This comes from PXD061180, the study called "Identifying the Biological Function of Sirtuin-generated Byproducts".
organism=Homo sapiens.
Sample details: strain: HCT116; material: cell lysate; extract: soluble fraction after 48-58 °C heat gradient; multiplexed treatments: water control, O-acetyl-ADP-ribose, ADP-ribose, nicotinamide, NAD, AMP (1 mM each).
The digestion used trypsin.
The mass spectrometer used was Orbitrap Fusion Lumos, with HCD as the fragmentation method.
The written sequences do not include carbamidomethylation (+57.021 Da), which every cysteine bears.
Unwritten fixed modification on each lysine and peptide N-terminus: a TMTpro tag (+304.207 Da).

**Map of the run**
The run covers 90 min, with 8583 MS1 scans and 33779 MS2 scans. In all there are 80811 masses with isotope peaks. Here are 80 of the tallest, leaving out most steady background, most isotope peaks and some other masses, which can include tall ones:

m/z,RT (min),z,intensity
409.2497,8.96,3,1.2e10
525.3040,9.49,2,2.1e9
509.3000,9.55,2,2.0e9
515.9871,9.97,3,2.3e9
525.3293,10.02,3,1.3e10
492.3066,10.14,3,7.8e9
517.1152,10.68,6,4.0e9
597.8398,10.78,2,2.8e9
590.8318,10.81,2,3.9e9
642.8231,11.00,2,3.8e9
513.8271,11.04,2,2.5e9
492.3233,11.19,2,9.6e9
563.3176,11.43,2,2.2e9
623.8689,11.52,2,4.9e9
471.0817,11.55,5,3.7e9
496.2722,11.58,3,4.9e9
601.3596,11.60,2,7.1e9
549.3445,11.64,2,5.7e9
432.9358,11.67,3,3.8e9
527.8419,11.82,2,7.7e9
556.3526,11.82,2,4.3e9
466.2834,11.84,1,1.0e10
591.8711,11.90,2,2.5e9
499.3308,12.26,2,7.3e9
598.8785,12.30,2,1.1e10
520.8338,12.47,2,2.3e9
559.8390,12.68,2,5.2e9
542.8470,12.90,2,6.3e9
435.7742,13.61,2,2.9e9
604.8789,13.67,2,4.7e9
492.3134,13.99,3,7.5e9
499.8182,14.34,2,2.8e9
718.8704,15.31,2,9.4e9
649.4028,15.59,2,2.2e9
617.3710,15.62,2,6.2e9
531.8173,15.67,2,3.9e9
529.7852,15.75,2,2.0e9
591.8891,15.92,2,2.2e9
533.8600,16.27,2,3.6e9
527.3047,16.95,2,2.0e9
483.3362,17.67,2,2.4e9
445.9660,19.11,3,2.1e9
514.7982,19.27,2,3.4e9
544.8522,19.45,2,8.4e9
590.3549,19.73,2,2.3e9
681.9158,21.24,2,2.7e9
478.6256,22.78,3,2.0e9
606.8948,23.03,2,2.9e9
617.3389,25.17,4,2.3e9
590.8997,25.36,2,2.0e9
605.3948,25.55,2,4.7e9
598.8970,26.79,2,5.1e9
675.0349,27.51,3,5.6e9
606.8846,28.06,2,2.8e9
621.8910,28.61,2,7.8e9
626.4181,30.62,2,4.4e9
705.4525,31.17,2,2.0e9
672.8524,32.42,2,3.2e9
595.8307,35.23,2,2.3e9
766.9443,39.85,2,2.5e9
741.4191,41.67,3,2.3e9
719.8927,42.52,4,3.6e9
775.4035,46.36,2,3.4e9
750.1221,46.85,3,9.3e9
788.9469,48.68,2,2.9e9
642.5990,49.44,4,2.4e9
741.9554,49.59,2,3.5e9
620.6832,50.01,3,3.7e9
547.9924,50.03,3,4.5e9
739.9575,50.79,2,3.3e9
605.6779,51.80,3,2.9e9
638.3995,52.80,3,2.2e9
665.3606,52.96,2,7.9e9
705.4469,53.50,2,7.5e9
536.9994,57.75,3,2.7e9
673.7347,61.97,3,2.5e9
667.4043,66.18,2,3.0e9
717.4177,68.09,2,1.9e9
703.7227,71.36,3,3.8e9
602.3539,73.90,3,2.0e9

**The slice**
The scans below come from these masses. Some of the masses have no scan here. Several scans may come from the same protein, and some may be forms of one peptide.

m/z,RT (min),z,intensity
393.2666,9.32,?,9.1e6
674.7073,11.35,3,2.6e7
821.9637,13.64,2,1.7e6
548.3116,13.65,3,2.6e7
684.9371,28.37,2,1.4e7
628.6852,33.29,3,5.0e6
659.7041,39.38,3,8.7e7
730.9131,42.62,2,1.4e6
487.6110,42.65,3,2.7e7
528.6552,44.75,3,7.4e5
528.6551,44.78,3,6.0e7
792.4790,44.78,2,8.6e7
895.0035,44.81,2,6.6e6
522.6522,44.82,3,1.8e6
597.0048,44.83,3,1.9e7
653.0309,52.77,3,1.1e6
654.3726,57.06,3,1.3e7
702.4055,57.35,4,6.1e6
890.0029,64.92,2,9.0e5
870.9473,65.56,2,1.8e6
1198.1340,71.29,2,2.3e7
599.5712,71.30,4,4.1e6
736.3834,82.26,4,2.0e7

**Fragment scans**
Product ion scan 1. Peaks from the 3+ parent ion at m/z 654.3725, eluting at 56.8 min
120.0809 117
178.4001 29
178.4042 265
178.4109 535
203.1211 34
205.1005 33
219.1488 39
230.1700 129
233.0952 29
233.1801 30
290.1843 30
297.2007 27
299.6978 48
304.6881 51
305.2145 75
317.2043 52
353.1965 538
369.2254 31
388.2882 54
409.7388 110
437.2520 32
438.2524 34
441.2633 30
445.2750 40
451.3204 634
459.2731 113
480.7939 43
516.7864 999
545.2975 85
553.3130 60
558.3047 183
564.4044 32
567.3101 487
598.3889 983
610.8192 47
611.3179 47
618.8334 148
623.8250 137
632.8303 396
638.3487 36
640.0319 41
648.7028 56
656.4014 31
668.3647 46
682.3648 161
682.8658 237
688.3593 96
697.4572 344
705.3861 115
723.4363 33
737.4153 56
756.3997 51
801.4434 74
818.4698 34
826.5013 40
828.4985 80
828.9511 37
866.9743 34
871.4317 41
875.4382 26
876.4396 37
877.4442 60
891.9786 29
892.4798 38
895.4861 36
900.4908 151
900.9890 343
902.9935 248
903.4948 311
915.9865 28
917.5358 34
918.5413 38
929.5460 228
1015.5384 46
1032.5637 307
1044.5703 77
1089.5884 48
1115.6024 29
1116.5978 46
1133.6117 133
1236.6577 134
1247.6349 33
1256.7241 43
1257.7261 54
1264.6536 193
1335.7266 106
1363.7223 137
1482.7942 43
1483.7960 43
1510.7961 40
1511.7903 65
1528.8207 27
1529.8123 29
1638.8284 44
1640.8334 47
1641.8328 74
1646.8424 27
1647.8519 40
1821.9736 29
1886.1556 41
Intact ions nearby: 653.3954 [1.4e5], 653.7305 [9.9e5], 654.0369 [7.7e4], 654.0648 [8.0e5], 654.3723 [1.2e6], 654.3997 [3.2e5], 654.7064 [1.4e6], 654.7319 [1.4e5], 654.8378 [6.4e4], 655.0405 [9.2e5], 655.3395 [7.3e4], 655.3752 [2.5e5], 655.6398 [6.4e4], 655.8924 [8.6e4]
Fragment ions:
  451.3204 y1 +K
  598.3889 y2 +F
  299.6978 y2²⁺
  697.4572 y3 +V
  828.4985 y4 +M
  929.5460 y5 +T
  1044.5703 y6 +D
  1256.7241 y8 +IV
  705.3861 b3 +RED
  353.1965 b3²⁺
  818.4698 b4 +I
  409.7388 b4²⁺
  917.5358 b5 +V
  459.2731 b5²⁺
  1032.5637 b6 +D
  516.7864 b6²⁺
  1133.6117 b7 +T
  567.3101 b7²⁺
  1264.6536 b8 +M
  632.8303 b8²⁺
  1363.7223 b9 +V
  682.3648 b9²⁺
  1510.7961 b10 +F
  1482.7942 y10-H2O
  688.3593 b3-NH3
  801.4434 b4-NH3
  1015.5384 b6-NH3
  1115.6024 b7-H2O
  558.3047 b7-H2O²⁺
  1247.6349 b8-NH3
  623.8250 b8-H2O²⁺
  1236.6577 a8
  1335.7266 a9
  648.7028 parent-NH3³⁺
  205.1005 internal-TM-CO
  233.0952 internal-TM
  120.0809 Imm-F
  305.2145 intact tag
  682.8658 b9²⁺ M+1
  918.5413 b5 M+1
  1257.7261 y8 M+1
  1483.7960 y10-H2O M+1
  1511.7903 b10 M+1
Candidate sequences:
  REDIVDTMVFK	0.99

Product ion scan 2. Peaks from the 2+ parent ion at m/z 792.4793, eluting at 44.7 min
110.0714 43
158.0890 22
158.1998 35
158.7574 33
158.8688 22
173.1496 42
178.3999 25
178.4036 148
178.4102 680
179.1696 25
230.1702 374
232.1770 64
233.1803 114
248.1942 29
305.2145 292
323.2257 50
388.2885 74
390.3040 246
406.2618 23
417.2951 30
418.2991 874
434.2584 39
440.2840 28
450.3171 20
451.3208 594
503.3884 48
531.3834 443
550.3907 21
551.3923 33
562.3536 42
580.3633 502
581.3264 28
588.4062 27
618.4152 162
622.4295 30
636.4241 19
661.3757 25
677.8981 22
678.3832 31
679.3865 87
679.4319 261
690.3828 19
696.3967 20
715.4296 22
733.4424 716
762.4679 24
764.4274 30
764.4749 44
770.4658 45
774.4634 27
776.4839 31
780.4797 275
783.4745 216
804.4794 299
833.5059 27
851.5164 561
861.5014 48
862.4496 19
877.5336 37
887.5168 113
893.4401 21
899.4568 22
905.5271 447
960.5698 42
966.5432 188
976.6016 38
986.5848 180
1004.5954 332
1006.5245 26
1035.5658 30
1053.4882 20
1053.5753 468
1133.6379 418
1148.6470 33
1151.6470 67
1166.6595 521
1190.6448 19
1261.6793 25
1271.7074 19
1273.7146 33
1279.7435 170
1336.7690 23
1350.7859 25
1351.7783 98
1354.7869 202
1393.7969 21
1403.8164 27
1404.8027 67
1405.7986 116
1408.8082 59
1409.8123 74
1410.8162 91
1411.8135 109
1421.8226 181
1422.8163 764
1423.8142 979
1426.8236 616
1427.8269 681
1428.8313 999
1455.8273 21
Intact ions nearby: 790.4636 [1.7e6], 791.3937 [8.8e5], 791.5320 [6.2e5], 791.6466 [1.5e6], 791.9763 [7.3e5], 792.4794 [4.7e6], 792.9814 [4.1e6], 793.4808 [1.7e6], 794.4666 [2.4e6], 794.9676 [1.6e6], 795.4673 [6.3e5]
Fragment ions:
  451.3208 y1 +K
  580.3633 y2 +E
  679.4319 y3 +V
  780.4797 y4 +T
  851.5164 y5 +A
  966.5432 y6 +D
  1053.5753 y7 +S
  1166.6595 y8 +L
  418.2991 b1 +L
  531.3834 b2 +L
  618.4152 b3 +S
  733.4424 b4 +D
  804.4794 b5 +A
  905.5271 b6 +T
  1004.5954 b7 +V
  1133.6379 b8 +E
  562.3536 y2-H2O
  762.4679 y4-H2O
  833.5059 y5-H2O
  1035.5658 y7-H2O
  1148.6470 y8-H2O
  715.4296 b4-H2O
  887.5168 b6-H2O
  986.5848 b7-H2O
  390.3040 a1
  503.3884 a2
  776.4839 a5
  877.5336 a6
  976.6016 a7
  783.4745 parent-H2O²⁺
  305.2145 intact tag
Candidate sequences:
  LLSDATVEK	0.99

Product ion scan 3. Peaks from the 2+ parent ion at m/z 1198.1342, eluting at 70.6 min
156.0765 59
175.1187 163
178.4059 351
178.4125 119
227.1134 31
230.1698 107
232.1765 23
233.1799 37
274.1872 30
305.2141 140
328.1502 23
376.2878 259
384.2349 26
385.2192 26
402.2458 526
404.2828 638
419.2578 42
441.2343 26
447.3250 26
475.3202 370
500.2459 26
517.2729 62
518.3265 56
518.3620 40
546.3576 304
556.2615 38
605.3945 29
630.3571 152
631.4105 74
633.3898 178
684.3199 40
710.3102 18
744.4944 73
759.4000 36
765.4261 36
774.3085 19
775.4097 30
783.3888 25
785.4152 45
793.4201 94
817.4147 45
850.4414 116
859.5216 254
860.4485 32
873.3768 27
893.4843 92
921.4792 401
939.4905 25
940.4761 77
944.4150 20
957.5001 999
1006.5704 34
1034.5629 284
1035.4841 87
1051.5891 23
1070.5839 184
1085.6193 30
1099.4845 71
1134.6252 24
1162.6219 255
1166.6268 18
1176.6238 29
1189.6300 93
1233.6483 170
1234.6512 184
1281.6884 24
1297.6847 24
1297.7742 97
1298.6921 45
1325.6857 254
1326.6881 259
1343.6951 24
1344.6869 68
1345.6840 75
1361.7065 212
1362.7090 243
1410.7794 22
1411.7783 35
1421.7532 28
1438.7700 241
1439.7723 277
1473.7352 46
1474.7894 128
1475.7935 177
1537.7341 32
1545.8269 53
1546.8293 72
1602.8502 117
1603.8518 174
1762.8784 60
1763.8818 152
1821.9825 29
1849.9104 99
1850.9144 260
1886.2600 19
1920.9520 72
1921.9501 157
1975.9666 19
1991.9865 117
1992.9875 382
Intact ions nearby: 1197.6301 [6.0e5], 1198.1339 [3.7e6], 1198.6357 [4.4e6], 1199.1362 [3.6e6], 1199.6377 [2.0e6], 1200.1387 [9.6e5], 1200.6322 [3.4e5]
Fragment ions:
  175.1187 y1 +R
  274.1872 y2 +V
  402.2458 y3 +Q
  517.2729 y4 +D
  630.3571 y5 +L
  759.4000 y6 +E
  860.4485 y7 +T
  957.5001 y8 +P
  1070.5839 y9 +I
  1233.6483 y10 +Y
  1361.7065 y11 +Q
  1474.7894 y12 +I
  1545.8269 y13 +A
  1602.8502 y14 +G
  1762.8784 y15 +C
  1849.9104 y16 +S
  1920.9520 y17 +A
  1991.9865 y18 +A
  404.2828 b1 +V
  475.3202 b2 +A
  546.3576 b3 +A
  633.3898 b4 +S
  793.4201 b5 +C
  850.4414 b6 +G
  921.4792 b7 +A
  1034.5629 b8 +I
  1162.6219 b9 +Q
  1325.6857 b10 +Y
  1438.7700 b11 +I
  384.2349 y3-H2O
  385.2192 y3-NH3
  500.2459 y4-NH3
  939.4905 y8-H2O
  940.4761 y8-NH3
  1343.6951 y11-H2O
  1344.6869 y11-NH3
  775.4097 b5-H2O
  1421.7532 b11-NH3
  376.2878 a1
  447.3250 a2
  518.3620 a3
  605.3945 a4
  765.4261 a5
  893.4843 a7
  1006.5704 a8
  1134.6252 a9
  1297.6847 a10
  1410.7794 a11
  1189.6300 parent-NH3²⁺
  328.1502 internal-PTE
  441.2343 internal-IPTE
  556.2615 internal-PTELD
  684.3199 internal-PTELDQ
  305.2141 intact tag
  1234.6512 y10 M+1
  1326.6881 b10 M+1
  1345.6840 y11-NH3 M+1
  1362.7090 y11 M+1
  1411.7783 a11 M+1
  1439.7723 b11 M+1
  1475.7935 y12 M+1
  1546.8293 y13 M+1
  1603.8518 y14 M+1
  1921.9501 y17 M+1
Candidate sequences:
  VAASCGAIQYIPTELDQVR	0.99

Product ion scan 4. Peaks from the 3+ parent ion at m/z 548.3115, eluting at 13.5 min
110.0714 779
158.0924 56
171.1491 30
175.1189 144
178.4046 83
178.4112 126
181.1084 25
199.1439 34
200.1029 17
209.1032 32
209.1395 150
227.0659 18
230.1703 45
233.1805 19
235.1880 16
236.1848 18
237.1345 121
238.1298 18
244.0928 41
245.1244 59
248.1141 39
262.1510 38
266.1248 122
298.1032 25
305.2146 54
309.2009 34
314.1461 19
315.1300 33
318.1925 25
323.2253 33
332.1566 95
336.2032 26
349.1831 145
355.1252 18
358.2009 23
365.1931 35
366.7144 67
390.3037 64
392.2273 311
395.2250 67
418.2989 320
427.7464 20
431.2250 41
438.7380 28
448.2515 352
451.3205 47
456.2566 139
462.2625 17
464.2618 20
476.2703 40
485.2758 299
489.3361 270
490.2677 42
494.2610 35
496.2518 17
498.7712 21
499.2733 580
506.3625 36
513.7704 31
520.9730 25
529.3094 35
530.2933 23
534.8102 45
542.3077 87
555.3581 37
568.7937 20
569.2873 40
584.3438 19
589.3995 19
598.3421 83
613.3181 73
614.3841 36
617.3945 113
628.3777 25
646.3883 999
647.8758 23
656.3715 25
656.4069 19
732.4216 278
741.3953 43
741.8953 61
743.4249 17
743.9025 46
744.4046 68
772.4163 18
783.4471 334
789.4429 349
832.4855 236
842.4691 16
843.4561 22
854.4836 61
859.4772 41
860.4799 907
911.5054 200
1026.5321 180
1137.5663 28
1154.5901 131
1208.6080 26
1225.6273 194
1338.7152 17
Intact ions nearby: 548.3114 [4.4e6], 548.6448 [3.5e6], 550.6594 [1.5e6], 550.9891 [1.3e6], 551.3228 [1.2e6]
Fragment ions:
  175.1189 y1 +R
  262.1510 y2 +S
  349.1831 y3 +S
  448.2515 y4 +V
  646.3883 y6 +VV
  783.4471 y7 +H
  392.2273 y7²⁺
  854.4836 y8 +A
  427.7464 y8²⁺
  911.5054 y9 +G
  456.2566 y9²⁺
  1026.5321 y10 +D
  513.7704 y10²⁺
  1154.5901 y11 +Q
  1225.6273 y12 +A
  613.3181 y12²⁺
  418.2989 b1 +L
  489.3361 b2 +A
  617.3945 b3 +Q
  732.4216 b4 +D
  789.4429 b5 +G
  860.4799 b6 +A
  499.2733 b7²⁺ +H
  598.3421 b9²⁺ +VV
  647.8758 b10²⁺ +V
  158.0924 y1-NH3
  245.1244 y2-NH3
  332.1566 y3-NH3
  431.2250 y4-NH3
  529.3094 y5-H2O
  530.2933 y5-NH3
  628.3777 y6-H2O
  1137.5663 y11-NH3
  568.7937 y11-H2O²⁺
  569.2873 y11-NH3²⁺
  1208.6080 y12-NH3
  772.4163 b5-NH3
  842.4691 b6-H2O
  843.4561 b6-NH3
  490.2677 b7-H2O²⁺
  390.3037 a1
  589.3995 a3
  832.4855 a6
  542.3077 parent-H2O³⁺
  171.1491 internal-VV-CO
  181.1084 internal-AH-CO
  199.1439 internal-VV
  200.1029 internal-AQ
  209.1032 internal-AH
  209.1395 internal-HV-CO
  237.1345 internal-HV
  244.0928 internal-QD
  266.1248 internal-GAH
  315.1300 internal-AQD
  336.2032 internal-HVV
  365.1931 internal-GAHV
  110.0714 Imm-H
  305.2146 intact tag
Candidate sequences:
  LAQDGAHVVVSSR	0.99

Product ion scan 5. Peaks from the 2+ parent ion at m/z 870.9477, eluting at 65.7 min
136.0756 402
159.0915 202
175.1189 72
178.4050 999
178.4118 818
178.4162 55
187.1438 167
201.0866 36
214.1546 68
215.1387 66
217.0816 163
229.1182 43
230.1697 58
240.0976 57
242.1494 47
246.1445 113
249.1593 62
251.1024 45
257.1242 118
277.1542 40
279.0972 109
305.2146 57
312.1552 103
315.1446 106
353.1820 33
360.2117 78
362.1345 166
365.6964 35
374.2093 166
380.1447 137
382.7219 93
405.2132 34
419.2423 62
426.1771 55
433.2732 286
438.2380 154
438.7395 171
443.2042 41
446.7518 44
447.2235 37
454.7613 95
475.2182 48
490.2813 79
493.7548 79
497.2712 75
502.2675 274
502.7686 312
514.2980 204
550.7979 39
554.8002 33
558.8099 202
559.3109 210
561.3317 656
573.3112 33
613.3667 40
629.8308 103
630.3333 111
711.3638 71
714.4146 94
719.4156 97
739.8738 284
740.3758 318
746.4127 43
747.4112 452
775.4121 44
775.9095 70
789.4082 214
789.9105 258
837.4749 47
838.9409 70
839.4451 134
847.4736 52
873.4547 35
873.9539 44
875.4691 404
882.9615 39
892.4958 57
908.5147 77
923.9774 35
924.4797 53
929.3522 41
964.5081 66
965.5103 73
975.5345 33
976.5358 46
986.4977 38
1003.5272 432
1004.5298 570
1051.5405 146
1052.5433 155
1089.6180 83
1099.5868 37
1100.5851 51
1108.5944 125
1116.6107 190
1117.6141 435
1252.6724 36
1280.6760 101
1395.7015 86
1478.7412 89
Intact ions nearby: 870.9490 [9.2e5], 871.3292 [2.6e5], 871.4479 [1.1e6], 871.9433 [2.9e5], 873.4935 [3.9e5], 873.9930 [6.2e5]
Fragment ions:
  246.1445 y2 +LN
  433.2732 b1 +Q
  561.3317 b2 +Q
  747.4112 b3 +W
  875.4691 b4 +Q
  1003.5272 b5 +Q
  1116.6107 b6 +L
  229.1182 y2-NH3
  986.4977 b5-NH3
  1099.5868 b6-NH3
  719.4156 a3
  847.4736 a4
  975.5345 a5
  362.1345 internal-YDT-H2O
  380.1447 internal-YDT
  405.2132 internal-QLY
  443.2042 internal-QWQ
  136.0756 Imm-Y
  159.0915 Imm-W
  305.2146 intact tag
Candidate sequences:
  QQWQQLYDTLN	0.99

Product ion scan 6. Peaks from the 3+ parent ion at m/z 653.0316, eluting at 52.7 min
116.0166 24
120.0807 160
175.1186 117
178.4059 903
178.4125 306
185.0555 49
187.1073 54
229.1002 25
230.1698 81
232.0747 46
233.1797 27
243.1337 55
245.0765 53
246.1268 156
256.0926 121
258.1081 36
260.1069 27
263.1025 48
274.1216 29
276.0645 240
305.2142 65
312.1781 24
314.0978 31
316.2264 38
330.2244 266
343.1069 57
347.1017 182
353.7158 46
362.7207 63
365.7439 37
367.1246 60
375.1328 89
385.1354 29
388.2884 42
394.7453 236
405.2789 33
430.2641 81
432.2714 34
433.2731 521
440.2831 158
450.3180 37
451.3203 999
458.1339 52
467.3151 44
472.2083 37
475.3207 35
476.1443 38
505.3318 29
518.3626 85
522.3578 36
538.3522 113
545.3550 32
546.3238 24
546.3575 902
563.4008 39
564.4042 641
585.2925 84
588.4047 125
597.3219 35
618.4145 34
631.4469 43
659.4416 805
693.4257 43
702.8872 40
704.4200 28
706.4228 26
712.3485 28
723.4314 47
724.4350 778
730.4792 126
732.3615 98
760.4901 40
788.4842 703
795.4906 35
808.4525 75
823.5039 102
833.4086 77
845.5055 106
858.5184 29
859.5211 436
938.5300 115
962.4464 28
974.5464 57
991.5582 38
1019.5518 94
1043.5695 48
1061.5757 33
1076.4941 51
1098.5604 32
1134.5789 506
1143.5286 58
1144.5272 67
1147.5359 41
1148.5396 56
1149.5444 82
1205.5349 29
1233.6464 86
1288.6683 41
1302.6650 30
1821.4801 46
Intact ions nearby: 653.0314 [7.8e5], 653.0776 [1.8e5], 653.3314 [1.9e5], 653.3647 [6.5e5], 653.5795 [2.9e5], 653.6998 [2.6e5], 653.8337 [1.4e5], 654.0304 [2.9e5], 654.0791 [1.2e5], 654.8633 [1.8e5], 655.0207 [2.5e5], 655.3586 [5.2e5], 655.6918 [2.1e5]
Fragment ions:
  451.3203 y1 +K
  564.4042 y2 +L
  724.4350 y3 +C
  362.7207 y3²⁺
  823.5039 y4 +V
  938.5300 y5 +D
  1098.5604 y6 +C
  433.2731 b1 +Q
  546.3575 b2 +I
  659.4416 b3 +I
  788.4842 b4 +E
  859.5211 b5 +A
  1019.5518 b6 +C
  1134.5789 b7 +D
  1233.6464 b8 +V
  706.4228 y3-H2O
  405.2789 a1
  518.3626 a2
  631.4469 a3
  760.4901 a4
  991.5582 a6
  232.0747 internal-AC
  243.1337 internal-IE
  246.1268 internal-CL-CO
  260.1069 internal-VC
  274.1216 internal-CL
  276.0645 internal-CD
  347.1017 internal-ACD
  375.1328 internal-CDV
  476.1443 internal-EACD
  305.2142 intact tag
Candidate sequences:
  QIIEACDVCLK	0.99

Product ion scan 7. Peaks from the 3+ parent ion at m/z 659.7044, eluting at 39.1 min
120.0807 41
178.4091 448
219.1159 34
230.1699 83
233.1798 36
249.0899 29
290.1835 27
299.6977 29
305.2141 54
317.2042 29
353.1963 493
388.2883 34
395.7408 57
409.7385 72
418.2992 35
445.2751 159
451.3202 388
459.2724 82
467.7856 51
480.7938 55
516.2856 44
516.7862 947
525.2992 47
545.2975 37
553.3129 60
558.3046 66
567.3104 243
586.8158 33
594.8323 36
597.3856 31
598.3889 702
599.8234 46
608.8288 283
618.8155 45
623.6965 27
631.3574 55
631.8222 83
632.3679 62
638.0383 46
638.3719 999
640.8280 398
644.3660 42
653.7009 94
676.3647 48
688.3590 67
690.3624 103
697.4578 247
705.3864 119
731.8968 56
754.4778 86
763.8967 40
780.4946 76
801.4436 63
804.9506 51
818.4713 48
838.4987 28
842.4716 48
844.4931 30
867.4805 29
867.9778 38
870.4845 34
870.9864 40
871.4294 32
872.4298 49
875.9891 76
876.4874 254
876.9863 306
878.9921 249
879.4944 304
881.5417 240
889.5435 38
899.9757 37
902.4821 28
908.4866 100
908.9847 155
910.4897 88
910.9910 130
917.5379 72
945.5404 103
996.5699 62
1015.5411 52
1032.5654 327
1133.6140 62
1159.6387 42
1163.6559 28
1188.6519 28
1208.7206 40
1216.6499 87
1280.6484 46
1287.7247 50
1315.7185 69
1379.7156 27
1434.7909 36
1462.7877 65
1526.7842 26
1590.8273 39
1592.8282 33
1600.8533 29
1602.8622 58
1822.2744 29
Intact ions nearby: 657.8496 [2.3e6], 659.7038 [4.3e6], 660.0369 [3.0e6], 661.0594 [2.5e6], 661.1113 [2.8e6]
Against scan 1, the neutral mass is about 16.00 Da heavier. Recurring here: scan 1's b6, b6²⁺, b7, b7²⁺, y1, y2, y2²⁺ and y3. Moved by the same mass, divided by the ion's charge: scan 1's b8 to 1280.6484, b8²⁺ to 640.8280, b9 to 1379.7156, b9²⁺ to 690.3624, b10 to 1526.7842.
Fragment ions:
  451.3202 y1 +K
  598.3889 y2 +F
  299.6977 y2²⁺
  697.4578 y3 +V
  844.4931 y4 +M[+15.9949]
  945.5404 y5 +T
  1159.6387 y7 +VD
  705.3864 b3 +RED
  353.1963 b3²⁺
  818.4713 b4 +I
  409.7385 b4²⁺
  917.5379 b5 +V
  459.2724 b5²⁺
  1032.5654 b6 +D
  516.7862 b6²⁺
  1133.6140 b7 +T
  567.3104 b7²⁺
  1280.6484 b8 +M[+15.9949]
  640.8280 b8²⁺
  1379.7156 b9 +V
  690.3624 b9²⁺
  1526.7842 b10 +F
  763.8967 b10²⁺
  780.4946 y4-CH4SO
  881.5417 y5-CH4SO
  996.5699 y6-CH4SO
  1208.7206 y8-CH4SO
  688.3590 b3-NH3
  801.4436 b4-NH3
  1015.5411 b6-NH3
  558.3046 b7-H2O²⁺
  1216.6499 b8-CH4SO
  631.8222 b8-H2O²⁺
  1315.7185 b9-CH4SO
  1462.7877 b10-CH4SO
  889.5435 a5
  638.3719 parent-CH4SO³⁺
  653.7009 parent-H2O³⁺
  249.0899 internal-TM[+15.9949]
  120.0807 Imm-F
  305.2141 intact tag
Candidate sequences:
  REDIVDTM[+15.9949]VFK	0.99

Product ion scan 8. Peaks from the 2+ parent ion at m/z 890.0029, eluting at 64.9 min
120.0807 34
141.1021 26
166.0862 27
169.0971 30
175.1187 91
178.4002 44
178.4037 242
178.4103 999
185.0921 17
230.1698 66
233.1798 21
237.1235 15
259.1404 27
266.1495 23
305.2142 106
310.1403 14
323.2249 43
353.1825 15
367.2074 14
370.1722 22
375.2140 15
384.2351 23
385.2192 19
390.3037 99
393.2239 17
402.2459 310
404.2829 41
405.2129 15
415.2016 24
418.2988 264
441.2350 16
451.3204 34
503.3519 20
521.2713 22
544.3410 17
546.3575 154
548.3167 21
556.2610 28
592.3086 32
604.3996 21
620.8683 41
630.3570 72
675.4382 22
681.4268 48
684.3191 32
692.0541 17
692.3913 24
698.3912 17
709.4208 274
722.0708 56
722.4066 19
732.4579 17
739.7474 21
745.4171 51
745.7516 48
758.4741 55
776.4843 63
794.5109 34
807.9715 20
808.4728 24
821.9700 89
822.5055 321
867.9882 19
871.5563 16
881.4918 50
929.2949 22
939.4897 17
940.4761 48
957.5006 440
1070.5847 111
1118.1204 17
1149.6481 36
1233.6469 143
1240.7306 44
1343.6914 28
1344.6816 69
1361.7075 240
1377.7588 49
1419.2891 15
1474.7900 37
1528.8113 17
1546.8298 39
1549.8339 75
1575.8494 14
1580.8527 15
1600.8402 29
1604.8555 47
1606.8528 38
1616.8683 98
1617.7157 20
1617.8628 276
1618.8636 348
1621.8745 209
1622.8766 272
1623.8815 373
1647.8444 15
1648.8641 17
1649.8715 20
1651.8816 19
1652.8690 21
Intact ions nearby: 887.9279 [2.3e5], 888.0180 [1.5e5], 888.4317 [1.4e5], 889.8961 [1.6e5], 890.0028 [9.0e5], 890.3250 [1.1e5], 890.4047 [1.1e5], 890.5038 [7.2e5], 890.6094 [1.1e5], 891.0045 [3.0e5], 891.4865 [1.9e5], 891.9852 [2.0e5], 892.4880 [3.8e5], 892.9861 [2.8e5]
Against scan 3, the neutral mass is about 616.26 Da lighter. Shared peaks include that scan's y1, y3, y5, y8, y9, y10 and y11. Moved by the same mass: scan 3's b8 to 418.2988 (b1 here), b9 to 546.3575 (b2 here), b10 to 709.4208 (b3 here), b11 to 822.5055 (b4 here).
Fragment ions:
  175.1187 y1 +R
  402.2459 y3 +QV
  630.3570 y5 +LD
  957.5006 y8 +PTE
  1070.5847 y9 +I
  1233.6469 y10 +Y
  1361.7075 y11 +Q
  418.2988 b1 +I
  546.3575 b2 +Q
  709.4208 b3 +Y
  822.5055 b4 +I
  1149.6481 b7 +PTE
  1377.7588 b9 +LD
  384.2351 y3-H2O
  385.2192 y3-NH3
  939.4897 y8-H2O
  940.4761 y8-NH3
  1343.6914 y11-H2O
  1344.6816 y11-NH3
  692.3913 b3-NH3
  390.3037 a1
  681.4268 a3
  794.5109 a4
  881.4918 parent-NH3²⁺
  405.2129 internal-QYI
  441.2350 internal-IPTE
  556.2610 internal-PTELD
  684.3191 internal-PTELDQ
  305.2142 intact tag
Candidate sequences:
  IQYIPTELDQVR	0.99

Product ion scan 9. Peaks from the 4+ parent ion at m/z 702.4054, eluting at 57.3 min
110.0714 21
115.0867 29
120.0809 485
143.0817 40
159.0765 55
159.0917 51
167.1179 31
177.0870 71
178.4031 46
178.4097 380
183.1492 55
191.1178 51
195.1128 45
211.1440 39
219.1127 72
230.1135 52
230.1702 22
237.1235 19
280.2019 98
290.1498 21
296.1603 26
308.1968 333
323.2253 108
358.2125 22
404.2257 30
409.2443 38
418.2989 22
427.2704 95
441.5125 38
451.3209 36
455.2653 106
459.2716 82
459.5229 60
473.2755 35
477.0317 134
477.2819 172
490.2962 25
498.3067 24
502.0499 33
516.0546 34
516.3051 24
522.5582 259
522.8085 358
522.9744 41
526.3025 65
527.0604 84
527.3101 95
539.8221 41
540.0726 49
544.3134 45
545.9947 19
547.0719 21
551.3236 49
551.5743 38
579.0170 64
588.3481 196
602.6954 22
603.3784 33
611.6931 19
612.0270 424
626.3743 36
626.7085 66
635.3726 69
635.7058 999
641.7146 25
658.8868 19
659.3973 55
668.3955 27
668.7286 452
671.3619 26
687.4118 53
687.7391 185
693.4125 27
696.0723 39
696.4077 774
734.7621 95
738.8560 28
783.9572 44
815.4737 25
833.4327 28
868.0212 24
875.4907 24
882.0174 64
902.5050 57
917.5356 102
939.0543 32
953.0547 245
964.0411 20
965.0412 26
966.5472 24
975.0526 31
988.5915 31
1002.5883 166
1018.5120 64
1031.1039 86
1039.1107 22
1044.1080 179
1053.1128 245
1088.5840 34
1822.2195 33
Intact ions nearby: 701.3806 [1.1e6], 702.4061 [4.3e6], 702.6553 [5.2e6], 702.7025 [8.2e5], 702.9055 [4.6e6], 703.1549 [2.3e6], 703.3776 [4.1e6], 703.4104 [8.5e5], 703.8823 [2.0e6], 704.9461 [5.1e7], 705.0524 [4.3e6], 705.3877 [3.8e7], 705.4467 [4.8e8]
Fragment ions: no ion series assigned
Candidate sequences: no reliable match

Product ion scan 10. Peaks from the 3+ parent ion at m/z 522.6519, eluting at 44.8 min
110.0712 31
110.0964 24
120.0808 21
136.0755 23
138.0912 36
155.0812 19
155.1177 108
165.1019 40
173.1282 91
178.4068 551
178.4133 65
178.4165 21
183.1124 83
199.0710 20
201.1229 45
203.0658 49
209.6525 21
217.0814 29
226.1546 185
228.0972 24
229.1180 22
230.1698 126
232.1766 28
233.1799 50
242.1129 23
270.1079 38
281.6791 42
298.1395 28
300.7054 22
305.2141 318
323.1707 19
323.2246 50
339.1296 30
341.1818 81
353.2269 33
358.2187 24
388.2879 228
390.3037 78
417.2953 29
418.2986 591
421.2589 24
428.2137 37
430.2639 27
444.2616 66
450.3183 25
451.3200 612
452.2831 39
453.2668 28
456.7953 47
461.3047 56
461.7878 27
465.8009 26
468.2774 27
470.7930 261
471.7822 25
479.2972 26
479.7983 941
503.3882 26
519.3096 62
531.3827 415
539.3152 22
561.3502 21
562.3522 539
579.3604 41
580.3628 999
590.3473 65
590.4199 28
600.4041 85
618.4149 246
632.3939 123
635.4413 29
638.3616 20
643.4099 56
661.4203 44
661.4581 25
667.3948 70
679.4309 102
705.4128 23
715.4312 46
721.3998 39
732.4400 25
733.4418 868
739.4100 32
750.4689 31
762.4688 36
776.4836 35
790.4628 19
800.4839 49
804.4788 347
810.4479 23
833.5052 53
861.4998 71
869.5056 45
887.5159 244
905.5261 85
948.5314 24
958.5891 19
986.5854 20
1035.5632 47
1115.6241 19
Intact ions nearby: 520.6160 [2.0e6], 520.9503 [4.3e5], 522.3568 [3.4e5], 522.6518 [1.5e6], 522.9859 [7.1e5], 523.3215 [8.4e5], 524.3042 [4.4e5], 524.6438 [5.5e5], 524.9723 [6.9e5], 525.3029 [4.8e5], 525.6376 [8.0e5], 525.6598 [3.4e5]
Compared with scan 2, the neutral mass is about 18.01 Da lighter. Shared peaks include that scan's b1, b2, b3, b4, b5, y1, y2 and y3. Moved by the same mass: scan 2's b6 to 887.5159, b7 to 986.5854, b8 to 1115.6241, y4 to 762.4688, y5 to 833.5052.
Fragment ions:
  451.3200 y1 +K
  580.3628 y2 +E
  679.4309 y3 +V
  762.4688 y4 +T[-18.0106]
  833.5052 y5 +A
  948.5314 y6 +D
  1035.5632 y7 +S
  418.2986 b1 +L
  531.3827 b2 +L
  618.4149 b3 +S
  733.4418 b4 +D
  804.4788 b5 +A
  887.5159 b6 +T[-18.0106]
  986.5854 b7 +V
  1115.6241 b8 +E
  562.3522 y2-H2O
  281.6791 y2-H2O²⁺
  661.4203 y3-H2O
  600.4041 b3-H2O
  715.4312 b4-H2O
  869.5056 b6-H2O
  390.3037 a1
  503.3882 a2
  590.4199 a3
  776.4836 a5
  958.5891 a7
  155.0812 internal-AT[-18.0106]
  155.1177 internal-T[-18.0106]V-CO
  165.1019 internal-T[-18.0106]V-H2O
  173.1282 internal-LS-CO
  183.1124 internal-T[-18.0106]V
  201.1229 internal-LS
  203.0658 internal-SD
  229.1180 internal-VE
  270.1079 internal-DAT[-18.0106]
  305.2141 intact tag
Candidate sequences:
  LLSDAT[-18.0106]VEK	0.85
  other	0.15

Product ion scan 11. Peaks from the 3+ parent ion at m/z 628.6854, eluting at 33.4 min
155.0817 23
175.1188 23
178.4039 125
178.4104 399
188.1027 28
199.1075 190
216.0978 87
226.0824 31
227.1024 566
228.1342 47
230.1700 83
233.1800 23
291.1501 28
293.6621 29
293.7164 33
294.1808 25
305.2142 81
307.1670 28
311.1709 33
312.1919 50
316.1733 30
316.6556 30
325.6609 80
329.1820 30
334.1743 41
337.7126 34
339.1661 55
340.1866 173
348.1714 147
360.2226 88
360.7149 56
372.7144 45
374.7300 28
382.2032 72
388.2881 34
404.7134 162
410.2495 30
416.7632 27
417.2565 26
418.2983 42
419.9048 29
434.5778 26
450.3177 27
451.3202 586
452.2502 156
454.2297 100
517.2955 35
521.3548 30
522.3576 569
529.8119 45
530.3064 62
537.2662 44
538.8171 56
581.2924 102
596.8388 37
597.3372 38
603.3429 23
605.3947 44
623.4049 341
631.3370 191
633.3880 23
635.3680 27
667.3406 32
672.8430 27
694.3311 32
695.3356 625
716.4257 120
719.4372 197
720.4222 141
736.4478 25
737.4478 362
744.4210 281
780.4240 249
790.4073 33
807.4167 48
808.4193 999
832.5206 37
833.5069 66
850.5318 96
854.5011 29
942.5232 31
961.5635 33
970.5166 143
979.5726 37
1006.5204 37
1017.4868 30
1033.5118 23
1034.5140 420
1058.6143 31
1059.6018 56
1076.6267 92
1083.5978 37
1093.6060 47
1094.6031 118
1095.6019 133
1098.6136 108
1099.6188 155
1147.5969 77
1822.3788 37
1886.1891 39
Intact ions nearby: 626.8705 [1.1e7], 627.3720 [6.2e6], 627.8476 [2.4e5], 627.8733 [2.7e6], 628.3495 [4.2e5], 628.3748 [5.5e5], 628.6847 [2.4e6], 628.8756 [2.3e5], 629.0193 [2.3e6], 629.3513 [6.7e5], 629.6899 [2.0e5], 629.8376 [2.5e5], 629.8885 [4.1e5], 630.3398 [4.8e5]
Fragment ions:
  451.3202 y1 +K
  522.3576 y2 +A
  623.4049 y3 +T
  737.4478 y4 +N
  850.5318 y5 +I
  979.5726 y6 +E
  1076.6267 y7 +P
  538.8171 y7²⁺
  452.2502 b1 +M[+15.9949]
  581.2924 b2 +E
  695.3356 b3 +N
  808.4193 b4 +L
  1034.5140 b6 +PE
  1147.5969 b7 +I
  605.3947 y3-H2O
  719.4372 y4-H2O
  720.4222 y4-NH3
  360.2226 y4-H2O²⁺
  360.7149 y4-NH3²⁺
  832.5206 y5-H2O
  833.5069 y5-NH3
  416.7632 y5-H2O²⁺
  417.2565 y5-NH3²⁺
  961.5635 y6-H2O
  1058.6143 y7-H2O
  1059.6018 y7-NH3
  529.8119 y7-H2O²⁺
  530.3064 y7-NH3²⁺
  517.2955 b2-CH4SO
  631.3370 b3-CH4SO
  744.4210 b4-CH4SO
  790.4073 b4-H2O
  970.5166 b6-CH4SO
  1017.4868 b6-NH3
  1083.5978 b7-CH4SO
  667.3406 a3
  780.4240 a4
  1006.5204 a6
  942.5232 parent²⁺
  188.1027 internal-NT-CO
  199.1075 internal-PE-CO
  216.0978 internal-NT
  227.1024 internal-PE
  228.1342 internal-NL
  311.1709 internal-INT-H2O
  329.1820 internal-INT
  340.1866 internal-LPE
  454.2297 internal-ENLP
  305.2142 intact tag
Candidate sequences:
  M[+15.9949]ENLPEINTAK	0.99

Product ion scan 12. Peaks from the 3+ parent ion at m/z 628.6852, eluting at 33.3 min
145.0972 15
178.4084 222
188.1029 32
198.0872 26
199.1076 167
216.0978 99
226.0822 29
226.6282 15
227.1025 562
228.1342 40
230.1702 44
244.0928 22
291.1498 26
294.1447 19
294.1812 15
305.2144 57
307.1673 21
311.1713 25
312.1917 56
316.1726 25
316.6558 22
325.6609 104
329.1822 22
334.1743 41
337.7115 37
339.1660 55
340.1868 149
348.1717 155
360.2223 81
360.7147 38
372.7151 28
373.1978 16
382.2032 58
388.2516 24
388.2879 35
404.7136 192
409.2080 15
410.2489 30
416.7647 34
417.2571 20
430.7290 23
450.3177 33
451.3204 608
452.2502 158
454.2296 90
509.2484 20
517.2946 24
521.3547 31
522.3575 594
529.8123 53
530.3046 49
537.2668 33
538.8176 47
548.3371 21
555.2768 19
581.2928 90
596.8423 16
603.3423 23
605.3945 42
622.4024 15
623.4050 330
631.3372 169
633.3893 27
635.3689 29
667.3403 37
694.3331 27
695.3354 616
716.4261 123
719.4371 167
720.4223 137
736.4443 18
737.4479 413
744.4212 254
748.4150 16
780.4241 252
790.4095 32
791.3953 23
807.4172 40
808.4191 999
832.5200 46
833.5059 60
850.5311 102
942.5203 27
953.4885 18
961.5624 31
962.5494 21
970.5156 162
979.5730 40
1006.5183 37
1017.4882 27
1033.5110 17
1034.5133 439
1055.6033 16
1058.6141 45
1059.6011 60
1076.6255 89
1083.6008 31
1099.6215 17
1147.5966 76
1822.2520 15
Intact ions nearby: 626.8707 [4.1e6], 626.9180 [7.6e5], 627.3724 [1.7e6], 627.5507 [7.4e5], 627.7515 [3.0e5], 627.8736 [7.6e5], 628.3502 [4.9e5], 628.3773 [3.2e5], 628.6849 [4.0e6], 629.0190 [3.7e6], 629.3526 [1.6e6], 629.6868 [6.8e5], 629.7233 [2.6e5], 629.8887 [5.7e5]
The same precursor as scan 11 and at about the same time. Recurring here: that scan's y1, y2, y3, y4, y5, y6, y7 and y7²⁺.
Fragment ions:
  451.3204 y1 +K
  522.3575 y2 +A
  623.4050 y3 +T
  737.4479 y4 +N
  850.5311 y5 +I
  979.5730 y6 +E
  1076.6255 y7 +P
  538.8176 y7²⁺
  452.2502 b1 +M[+15.9949]
  581.2928 b2 +E
  695.3354 b3 +N
  808.4191 b4 +L
  1034.5133 b6 +PE
  1147.5966 b7 +I
  605.3945 y3-H2O
  719.4371 y4-H2O
  720.4223 y4-NH3
  360.2223 y4-H2O²⁺
  360.7147 y4-NH3²⁺
  832.5200 y5-H2O
  833.5059 y5-NH3
  416.7647 y5-H2O²⁺
  417.2571 y5-NH3²⁺
  961.5624 y6-H2O
  962.5494 y6-NH3
  1058.6141 y7-H2O
  1059.6011 y7-NH3
  529.8123 y7-H2O²⁺
  530.3046 y7-NH3²⁺
  517.2946 b2-CH4SO
  631.3372 b3-CH4SO
  744.4212 b4-CH4SO
  790.4095 b4-H2O
  791.3953 b4-NH3
  970.5156 b6-CH4SO
  1017.4882 b6-NH3
  1083.6008 b7-CH4SO
  667.3403 a3
  780.4241 a4
  1006.5183 a6
  942.5203 parent²⁺
  188.1029 internal-NT-CO
  198.0872 internal-NT-H2O
  199.1076 internal-PE-CO
  216.0978 internal-NT
  226.0822 internal-EN-H2O
  227.1025 internal-PE
  228.1342 internal-NL
  244.0928 internal-EN
  311.1713 internal-INT-H2O
  329.1822 internal-INT
  340.1868 internal-LPE
  454.2296 internal-ENLP
  555.2768 internal-PEINT
  305.2144 intact tag
Candidate sequences:
  M[+15.9949]ENLPEINTAK	0.99

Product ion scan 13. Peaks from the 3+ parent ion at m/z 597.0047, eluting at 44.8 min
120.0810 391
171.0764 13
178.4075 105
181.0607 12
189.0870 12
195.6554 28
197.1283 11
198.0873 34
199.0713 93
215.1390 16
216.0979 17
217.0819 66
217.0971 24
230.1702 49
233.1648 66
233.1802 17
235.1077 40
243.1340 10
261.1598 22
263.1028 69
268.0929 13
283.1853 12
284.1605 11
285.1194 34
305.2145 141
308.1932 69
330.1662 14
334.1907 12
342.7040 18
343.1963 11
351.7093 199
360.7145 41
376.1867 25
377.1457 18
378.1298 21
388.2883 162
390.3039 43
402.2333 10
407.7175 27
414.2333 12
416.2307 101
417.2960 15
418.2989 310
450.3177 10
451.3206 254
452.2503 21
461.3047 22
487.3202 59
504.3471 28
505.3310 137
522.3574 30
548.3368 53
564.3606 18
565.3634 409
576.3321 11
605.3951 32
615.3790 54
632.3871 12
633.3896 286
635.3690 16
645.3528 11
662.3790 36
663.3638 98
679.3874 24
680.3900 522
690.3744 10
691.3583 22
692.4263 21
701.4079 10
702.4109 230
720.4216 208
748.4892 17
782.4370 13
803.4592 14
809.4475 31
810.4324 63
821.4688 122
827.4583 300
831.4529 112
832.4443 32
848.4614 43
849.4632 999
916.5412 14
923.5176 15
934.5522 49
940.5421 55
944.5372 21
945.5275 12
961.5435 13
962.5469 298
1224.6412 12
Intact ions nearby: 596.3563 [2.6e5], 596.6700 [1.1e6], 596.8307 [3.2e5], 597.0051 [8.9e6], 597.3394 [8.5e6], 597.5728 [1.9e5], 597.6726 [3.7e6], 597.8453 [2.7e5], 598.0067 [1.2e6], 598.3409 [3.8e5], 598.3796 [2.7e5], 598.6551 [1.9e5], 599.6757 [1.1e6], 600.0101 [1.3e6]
Fragment ions:
  451.3206 y1 +K
  565.3634 y2 +N
  283.1853 y2²⁺
  680.3900 y3 +D
  827.4583 y4 +F
  414.2333 y4²⁺
  940.5421 y5 +L
  418.2989 b1 +I
  505.3310 b2 +S
  633.3896 b3 +Q
  720.4216 b4 +S
  849.4632 b5 +E
  962.5469 b6 +L
  1224.6412 b8 +FD
  548.3368 y2-NH3
  662.3790 y3-H2O
  663.3638 y3-NH3
  809.4475 y4-H2O
  810.4324 y4-NH3
  923.5176 y5-NH3
  487.3202 b2-H2O
  615.3790 b3-H2O
  702.4109 b4-H2O
  831.4529 b5-H2O
  832.4443 b5-NH3
  944.5372 b6-H2O
  945.5275 b6-NH3
  390.3039 a1
  605.3951 a3
  692.4263 a4
  821.4688 a5
  934.5522 a6
  189.0870 internal-SE-CO
  198.0873 internal-SQ-H2O
  199.0713 internal-SE-H2O
  215.1390 internal-EL-CO
  216.0979 internal-SQ
  217.0819 internal-SE
  233.1648 internal-LF-CO
  235.1077 internal-FD-CO
  243.1340 internal-EL
  261.1598 internal-LF
  263.1028 internal-FD
  330.1662 internal-SEL
  376.1867 internal-LFD
  377.1457 internal-FDN
  120.0810 Imm-F
  305.2145 intact tag
Candidate sequences:
  ISQSELFDNK	0.99

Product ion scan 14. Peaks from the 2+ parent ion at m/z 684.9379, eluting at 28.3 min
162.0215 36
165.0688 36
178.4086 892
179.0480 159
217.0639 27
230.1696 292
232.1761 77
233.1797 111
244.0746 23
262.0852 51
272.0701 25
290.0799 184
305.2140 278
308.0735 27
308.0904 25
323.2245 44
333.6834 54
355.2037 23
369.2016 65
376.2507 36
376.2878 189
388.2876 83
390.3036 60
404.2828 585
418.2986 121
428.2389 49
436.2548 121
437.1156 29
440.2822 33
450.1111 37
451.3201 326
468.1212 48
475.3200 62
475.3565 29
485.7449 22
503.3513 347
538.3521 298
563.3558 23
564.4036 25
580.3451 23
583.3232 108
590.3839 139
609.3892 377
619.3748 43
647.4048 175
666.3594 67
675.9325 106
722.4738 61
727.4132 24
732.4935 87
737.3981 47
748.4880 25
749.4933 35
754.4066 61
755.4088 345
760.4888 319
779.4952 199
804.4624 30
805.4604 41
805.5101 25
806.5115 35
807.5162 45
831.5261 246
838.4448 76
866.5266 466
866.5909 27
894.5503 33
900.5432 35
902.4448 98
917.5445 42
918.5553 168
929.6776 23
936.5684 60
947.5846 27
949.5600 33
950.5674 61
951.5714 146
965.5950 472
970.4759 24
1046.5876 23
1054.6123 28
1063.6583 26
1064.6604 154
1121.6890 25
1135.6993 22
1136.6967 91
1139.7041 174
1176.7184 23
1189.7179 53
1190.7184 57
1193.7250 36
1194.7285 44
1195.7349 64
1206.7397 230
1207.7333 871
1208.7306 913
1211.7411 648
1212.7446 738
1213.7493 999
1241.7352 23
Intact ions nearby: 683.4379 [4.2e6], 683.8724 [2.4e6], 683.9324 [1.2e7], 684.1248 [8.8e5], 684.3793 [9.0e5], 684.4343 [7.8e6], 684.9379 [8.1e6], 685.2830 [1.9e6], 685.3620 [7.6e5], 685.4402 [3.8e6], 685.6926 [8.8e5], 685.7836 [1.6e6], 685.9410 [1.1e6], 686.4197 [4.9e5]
Fragment ions:
  451.3201 y1 +K
  538.3521 y2 +S
  609.3892 y3 +A
  722.4738 y4 +I
  779.4952 y5 +G
  866.5266 y6 +S
  965.5950 y7 +V
  404.2828 b1 +V
  503.3513 b2 +V
  590.3839 b3 +S
  647.4048 b4 +G
  760.4888 b5 +I
  831.5261 b6 +A
  918.5553 b7 +S
  947.5846 y7-H2O
  900.5432 b7-H2O
  376.2878 a1
  475.3565 a2
  732.4935 a5
  675.9325 parent-H2O²⁺
  305.2140 intact tag
Candidate sequences:
  VVSGIASK	0.99

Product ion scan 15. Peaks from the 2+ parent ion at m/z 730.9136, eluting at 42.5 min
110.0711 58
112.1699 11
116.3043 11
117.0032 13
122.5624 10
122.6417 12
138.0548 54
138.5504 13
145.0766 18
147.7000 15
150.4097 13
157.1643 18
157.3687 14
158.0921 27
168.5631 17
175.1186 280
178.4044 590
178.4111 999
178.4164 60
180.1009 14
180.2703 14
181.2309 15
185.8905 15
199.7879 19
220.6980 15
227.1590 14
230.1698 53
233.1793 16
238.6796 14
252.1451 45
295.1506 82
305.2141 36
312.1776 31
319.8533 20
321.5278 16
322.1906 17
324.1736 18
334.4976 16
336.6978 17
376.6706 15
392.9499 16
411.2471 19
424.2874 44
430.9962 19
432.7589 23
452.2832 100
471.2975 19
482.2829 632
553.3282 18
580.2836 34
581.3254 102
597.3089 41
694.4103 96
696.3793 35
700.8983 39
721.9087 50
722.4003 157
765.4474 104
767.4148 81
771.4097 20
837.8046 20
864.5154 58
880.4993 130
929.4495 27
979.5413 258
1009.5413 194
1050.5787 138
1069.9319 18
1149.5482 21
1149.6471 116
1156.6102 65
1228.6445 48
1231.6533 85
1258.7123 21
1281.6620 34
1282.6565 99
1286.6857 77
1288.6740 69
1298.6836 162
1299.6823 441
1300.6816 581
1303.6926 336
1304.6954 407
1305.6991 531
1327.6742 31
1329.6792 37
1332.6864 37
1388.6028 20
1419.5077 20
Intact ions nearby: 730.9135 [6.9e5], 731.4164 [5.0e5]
Fragment ions:
  175.1186 y1 +R
  312.1776 y2 +H
  411.2471 y3 +V
  482.2829 y4 +A
  597.3089 y5 +D
  696.3793 y6 +V
  767.4148 y7 +A
  880.4993 y8 +L
  1009.5413 y9 +E
  452.2832 b1 +F
  581.3254 b2 +E
  694.4103 b3 +L
  765.4474 b4 +A
  864.5154 b5 +V
  979.5413 b6 +D
  1050.5787 b7 +A
  1149.6471 b8 +V
  158.0921 y1-NH3
  295.1506 y2-NH3
  580.2836 y5-NH3
  424.2874 a1
  553.3282 a2
  721.9087 parent-H2O²⁺
  722.4003 parent-NH3²⁺
  110.0711 Imm-H
  305.2141 intact tag
Candidate sequences:
  FELAVDAVHR	0.99

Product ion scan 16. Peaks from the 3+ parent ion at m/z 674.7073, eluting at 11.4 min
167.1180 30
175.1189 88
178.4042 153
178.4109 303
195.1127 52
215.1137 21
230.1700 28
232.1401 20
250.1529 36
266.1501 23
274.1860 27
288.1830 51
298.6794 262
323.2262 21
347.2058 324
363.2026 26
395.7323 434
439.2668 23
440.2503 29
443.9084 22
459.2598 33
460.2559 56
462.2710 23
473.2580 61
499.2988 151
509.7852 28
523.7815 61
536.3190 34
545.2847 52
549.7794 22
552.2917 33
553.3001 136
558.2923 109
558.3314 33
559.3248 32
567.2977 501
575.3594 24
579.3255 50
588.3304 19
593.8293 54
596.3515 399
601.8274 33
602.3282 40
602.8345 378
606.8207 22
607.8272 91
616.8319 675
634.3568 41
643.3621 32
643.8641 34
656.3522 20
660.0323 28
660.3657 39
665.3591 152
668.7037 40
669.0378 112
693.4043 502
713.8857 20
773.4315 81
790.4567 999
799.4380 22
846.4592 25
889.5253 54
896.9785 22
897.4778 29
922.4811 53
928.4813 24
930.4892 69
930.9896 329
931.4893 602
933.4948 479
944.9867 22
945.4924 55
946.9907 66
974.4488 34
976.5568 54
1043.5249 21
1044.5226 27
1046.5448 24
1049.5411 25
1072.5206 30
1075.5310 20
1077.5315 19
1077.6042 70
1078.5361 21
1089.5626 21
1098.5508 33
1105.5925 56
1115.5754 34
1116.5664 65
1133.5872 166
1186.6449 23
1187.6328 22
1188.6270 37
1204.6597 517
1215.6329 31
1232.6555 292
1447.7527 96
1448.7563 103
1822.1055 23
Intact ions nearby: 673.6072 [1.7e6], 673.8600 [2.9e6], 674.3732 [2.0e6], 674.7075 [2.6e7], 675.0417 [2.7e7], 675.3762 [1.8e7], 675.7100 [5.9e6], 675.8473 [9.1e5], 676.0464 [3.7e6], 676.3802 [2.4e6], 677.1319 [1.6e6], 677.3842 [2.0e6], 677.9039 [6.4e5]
Fragment ions:
  175.1189 y1 +R
  232.1401 y2 +G
  499.2988 y5 +PAV
  250.1529 y5²⁺
  596.3515 y6 +P
  298.6794 y6²⁺
  693.4043 y7 +P
  347.2058 y7²⁺
  790.4567 y8 +P
  395.7323 y8²⁺
  889.5253 y9 +V
  976.5568 y10 +S
  1077.6042 y11 +T
  1447.7527 y15
  575.3594 b2 +NR
  288.1830 b2²⁺
  473.2580 b6²⁺
  523.7815 b7²⁺ +T
  1133.5872 b8 +S
  567.2977 b8²⁺
  1232.6555 b9 +V
  616.8319 b9²⁺
  665.3591 b10²⁺ +P
  713.8857 b11²⁺ +P
  846.4592 b14²⁺ +PPA
  215.1137 y2-NH3
  579.3255 y6-NH3
  773.4315 y8-NH3
  1188.6270 y12-H2O
  558.3314 b2-NH3
  799.4380 b5-NH3
  928.4813 b6-NH3
  1115.5754 b8-H2O
  1116.5664 b8-NH3
  558.2923 b8-H2O²⁺
  1215.6329 b9-NH3
  607.8272 b9-H2O²⁺
  656.3522 b10-H2O²⁺
  1105.5925 a8
  1204.6597 a9
  668.7037 parent-H2O³⁺
  669.0378 parent-NH3³⁺
  167.1180 internal-PP-CO
  195.1127 internal-PP
  266.1501 internal-PPA
  363.2026 internal-PPPA
  460.2559 internal-PPPPA
  462.2710 internal-PPPAV
  559.3248 internal-PPPPAV
  1448.7563 y15 M+1
Candidate sequences:
  NRPSGETSVPPPPAVGR	0.99

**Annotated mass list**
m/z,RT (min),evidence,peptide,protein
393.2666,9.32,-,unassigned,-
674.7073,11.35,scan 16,NRPSGETSVPPPPAVGR,ATXN2L
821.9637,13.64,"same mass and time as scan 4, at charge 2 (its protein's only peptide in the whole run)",LAQDGAHVVVSSR,DHRS4 (rests on one peptide)
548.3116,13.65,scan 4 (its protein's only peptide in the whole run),LAQDGAHVVVSSR,DHRS4 (rests on one peptide)
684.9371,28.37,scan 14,VVSGIASK,DLGAP5
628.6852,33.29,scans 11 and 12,M[+15.9949]ENLPEINTAK,DLGAP5
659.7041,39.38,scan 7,REDIVDTM[+15.9949]VFK,ATXN2L
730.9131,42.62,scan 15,FELAVDAVHR,ATXN2L
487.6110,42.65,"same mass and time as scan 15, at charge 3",FELAVDAVHR,ATXN2L
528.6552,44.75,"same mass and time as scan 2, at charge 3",LLSDATVEK,FAM50A
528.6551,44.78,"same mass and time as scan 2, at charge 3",LLSDATVEK,FAM50A
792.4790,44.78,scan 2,LLSDATVEK,FAM50A
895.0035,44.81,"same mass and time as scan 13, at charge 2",ISQSELFDNK,DLGAP5
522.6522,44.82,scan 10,LLSDAT[-18.0106]VEK,FAM50A
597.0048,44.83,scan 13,ISQSELFDNK,DLGAP5
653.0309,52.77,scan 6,QIIEACDVCLK,EIF3M
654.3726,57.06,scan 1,REDIVDTMVFK,ATXN2L
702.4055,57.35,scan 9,unassigned,-
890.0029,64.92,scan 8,IQYIPTELDQVR,EIF3M
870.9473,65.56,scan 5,QQWQQLYDTLN,EIF3M
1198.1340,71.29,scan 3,VAASCGAIQYIPTELDQVR,EIF3M
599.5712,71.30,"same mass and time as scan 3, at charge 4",VAASCGAIQYIPTELDQVR,EIF3M
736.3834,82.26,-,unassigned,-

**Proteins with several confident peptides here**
- Scans 1, 7, 15 and 16: 3 peptides of Ataxin-2-like protein (ATXN2L, Q8WWM7). These scans cover residues 156-165, 176-186 and 427-443 of its 1075 residues.
- Scans 3, 5, 6 and 8: 4 peptides of Eukaryotic translation initiation factor 3 subunit M (EIF3M, Q7L2H7). These scans cover residues 44-54, 130-148 and 345-355 of its 374 residues.
- Scans 11, 12, 13 and 14: 3 peptides of Disks large-associated protein 5 (DLGAP5, Q15398). These scans cover residues 290-300, 554-561 and 786-795 of its 846 residues.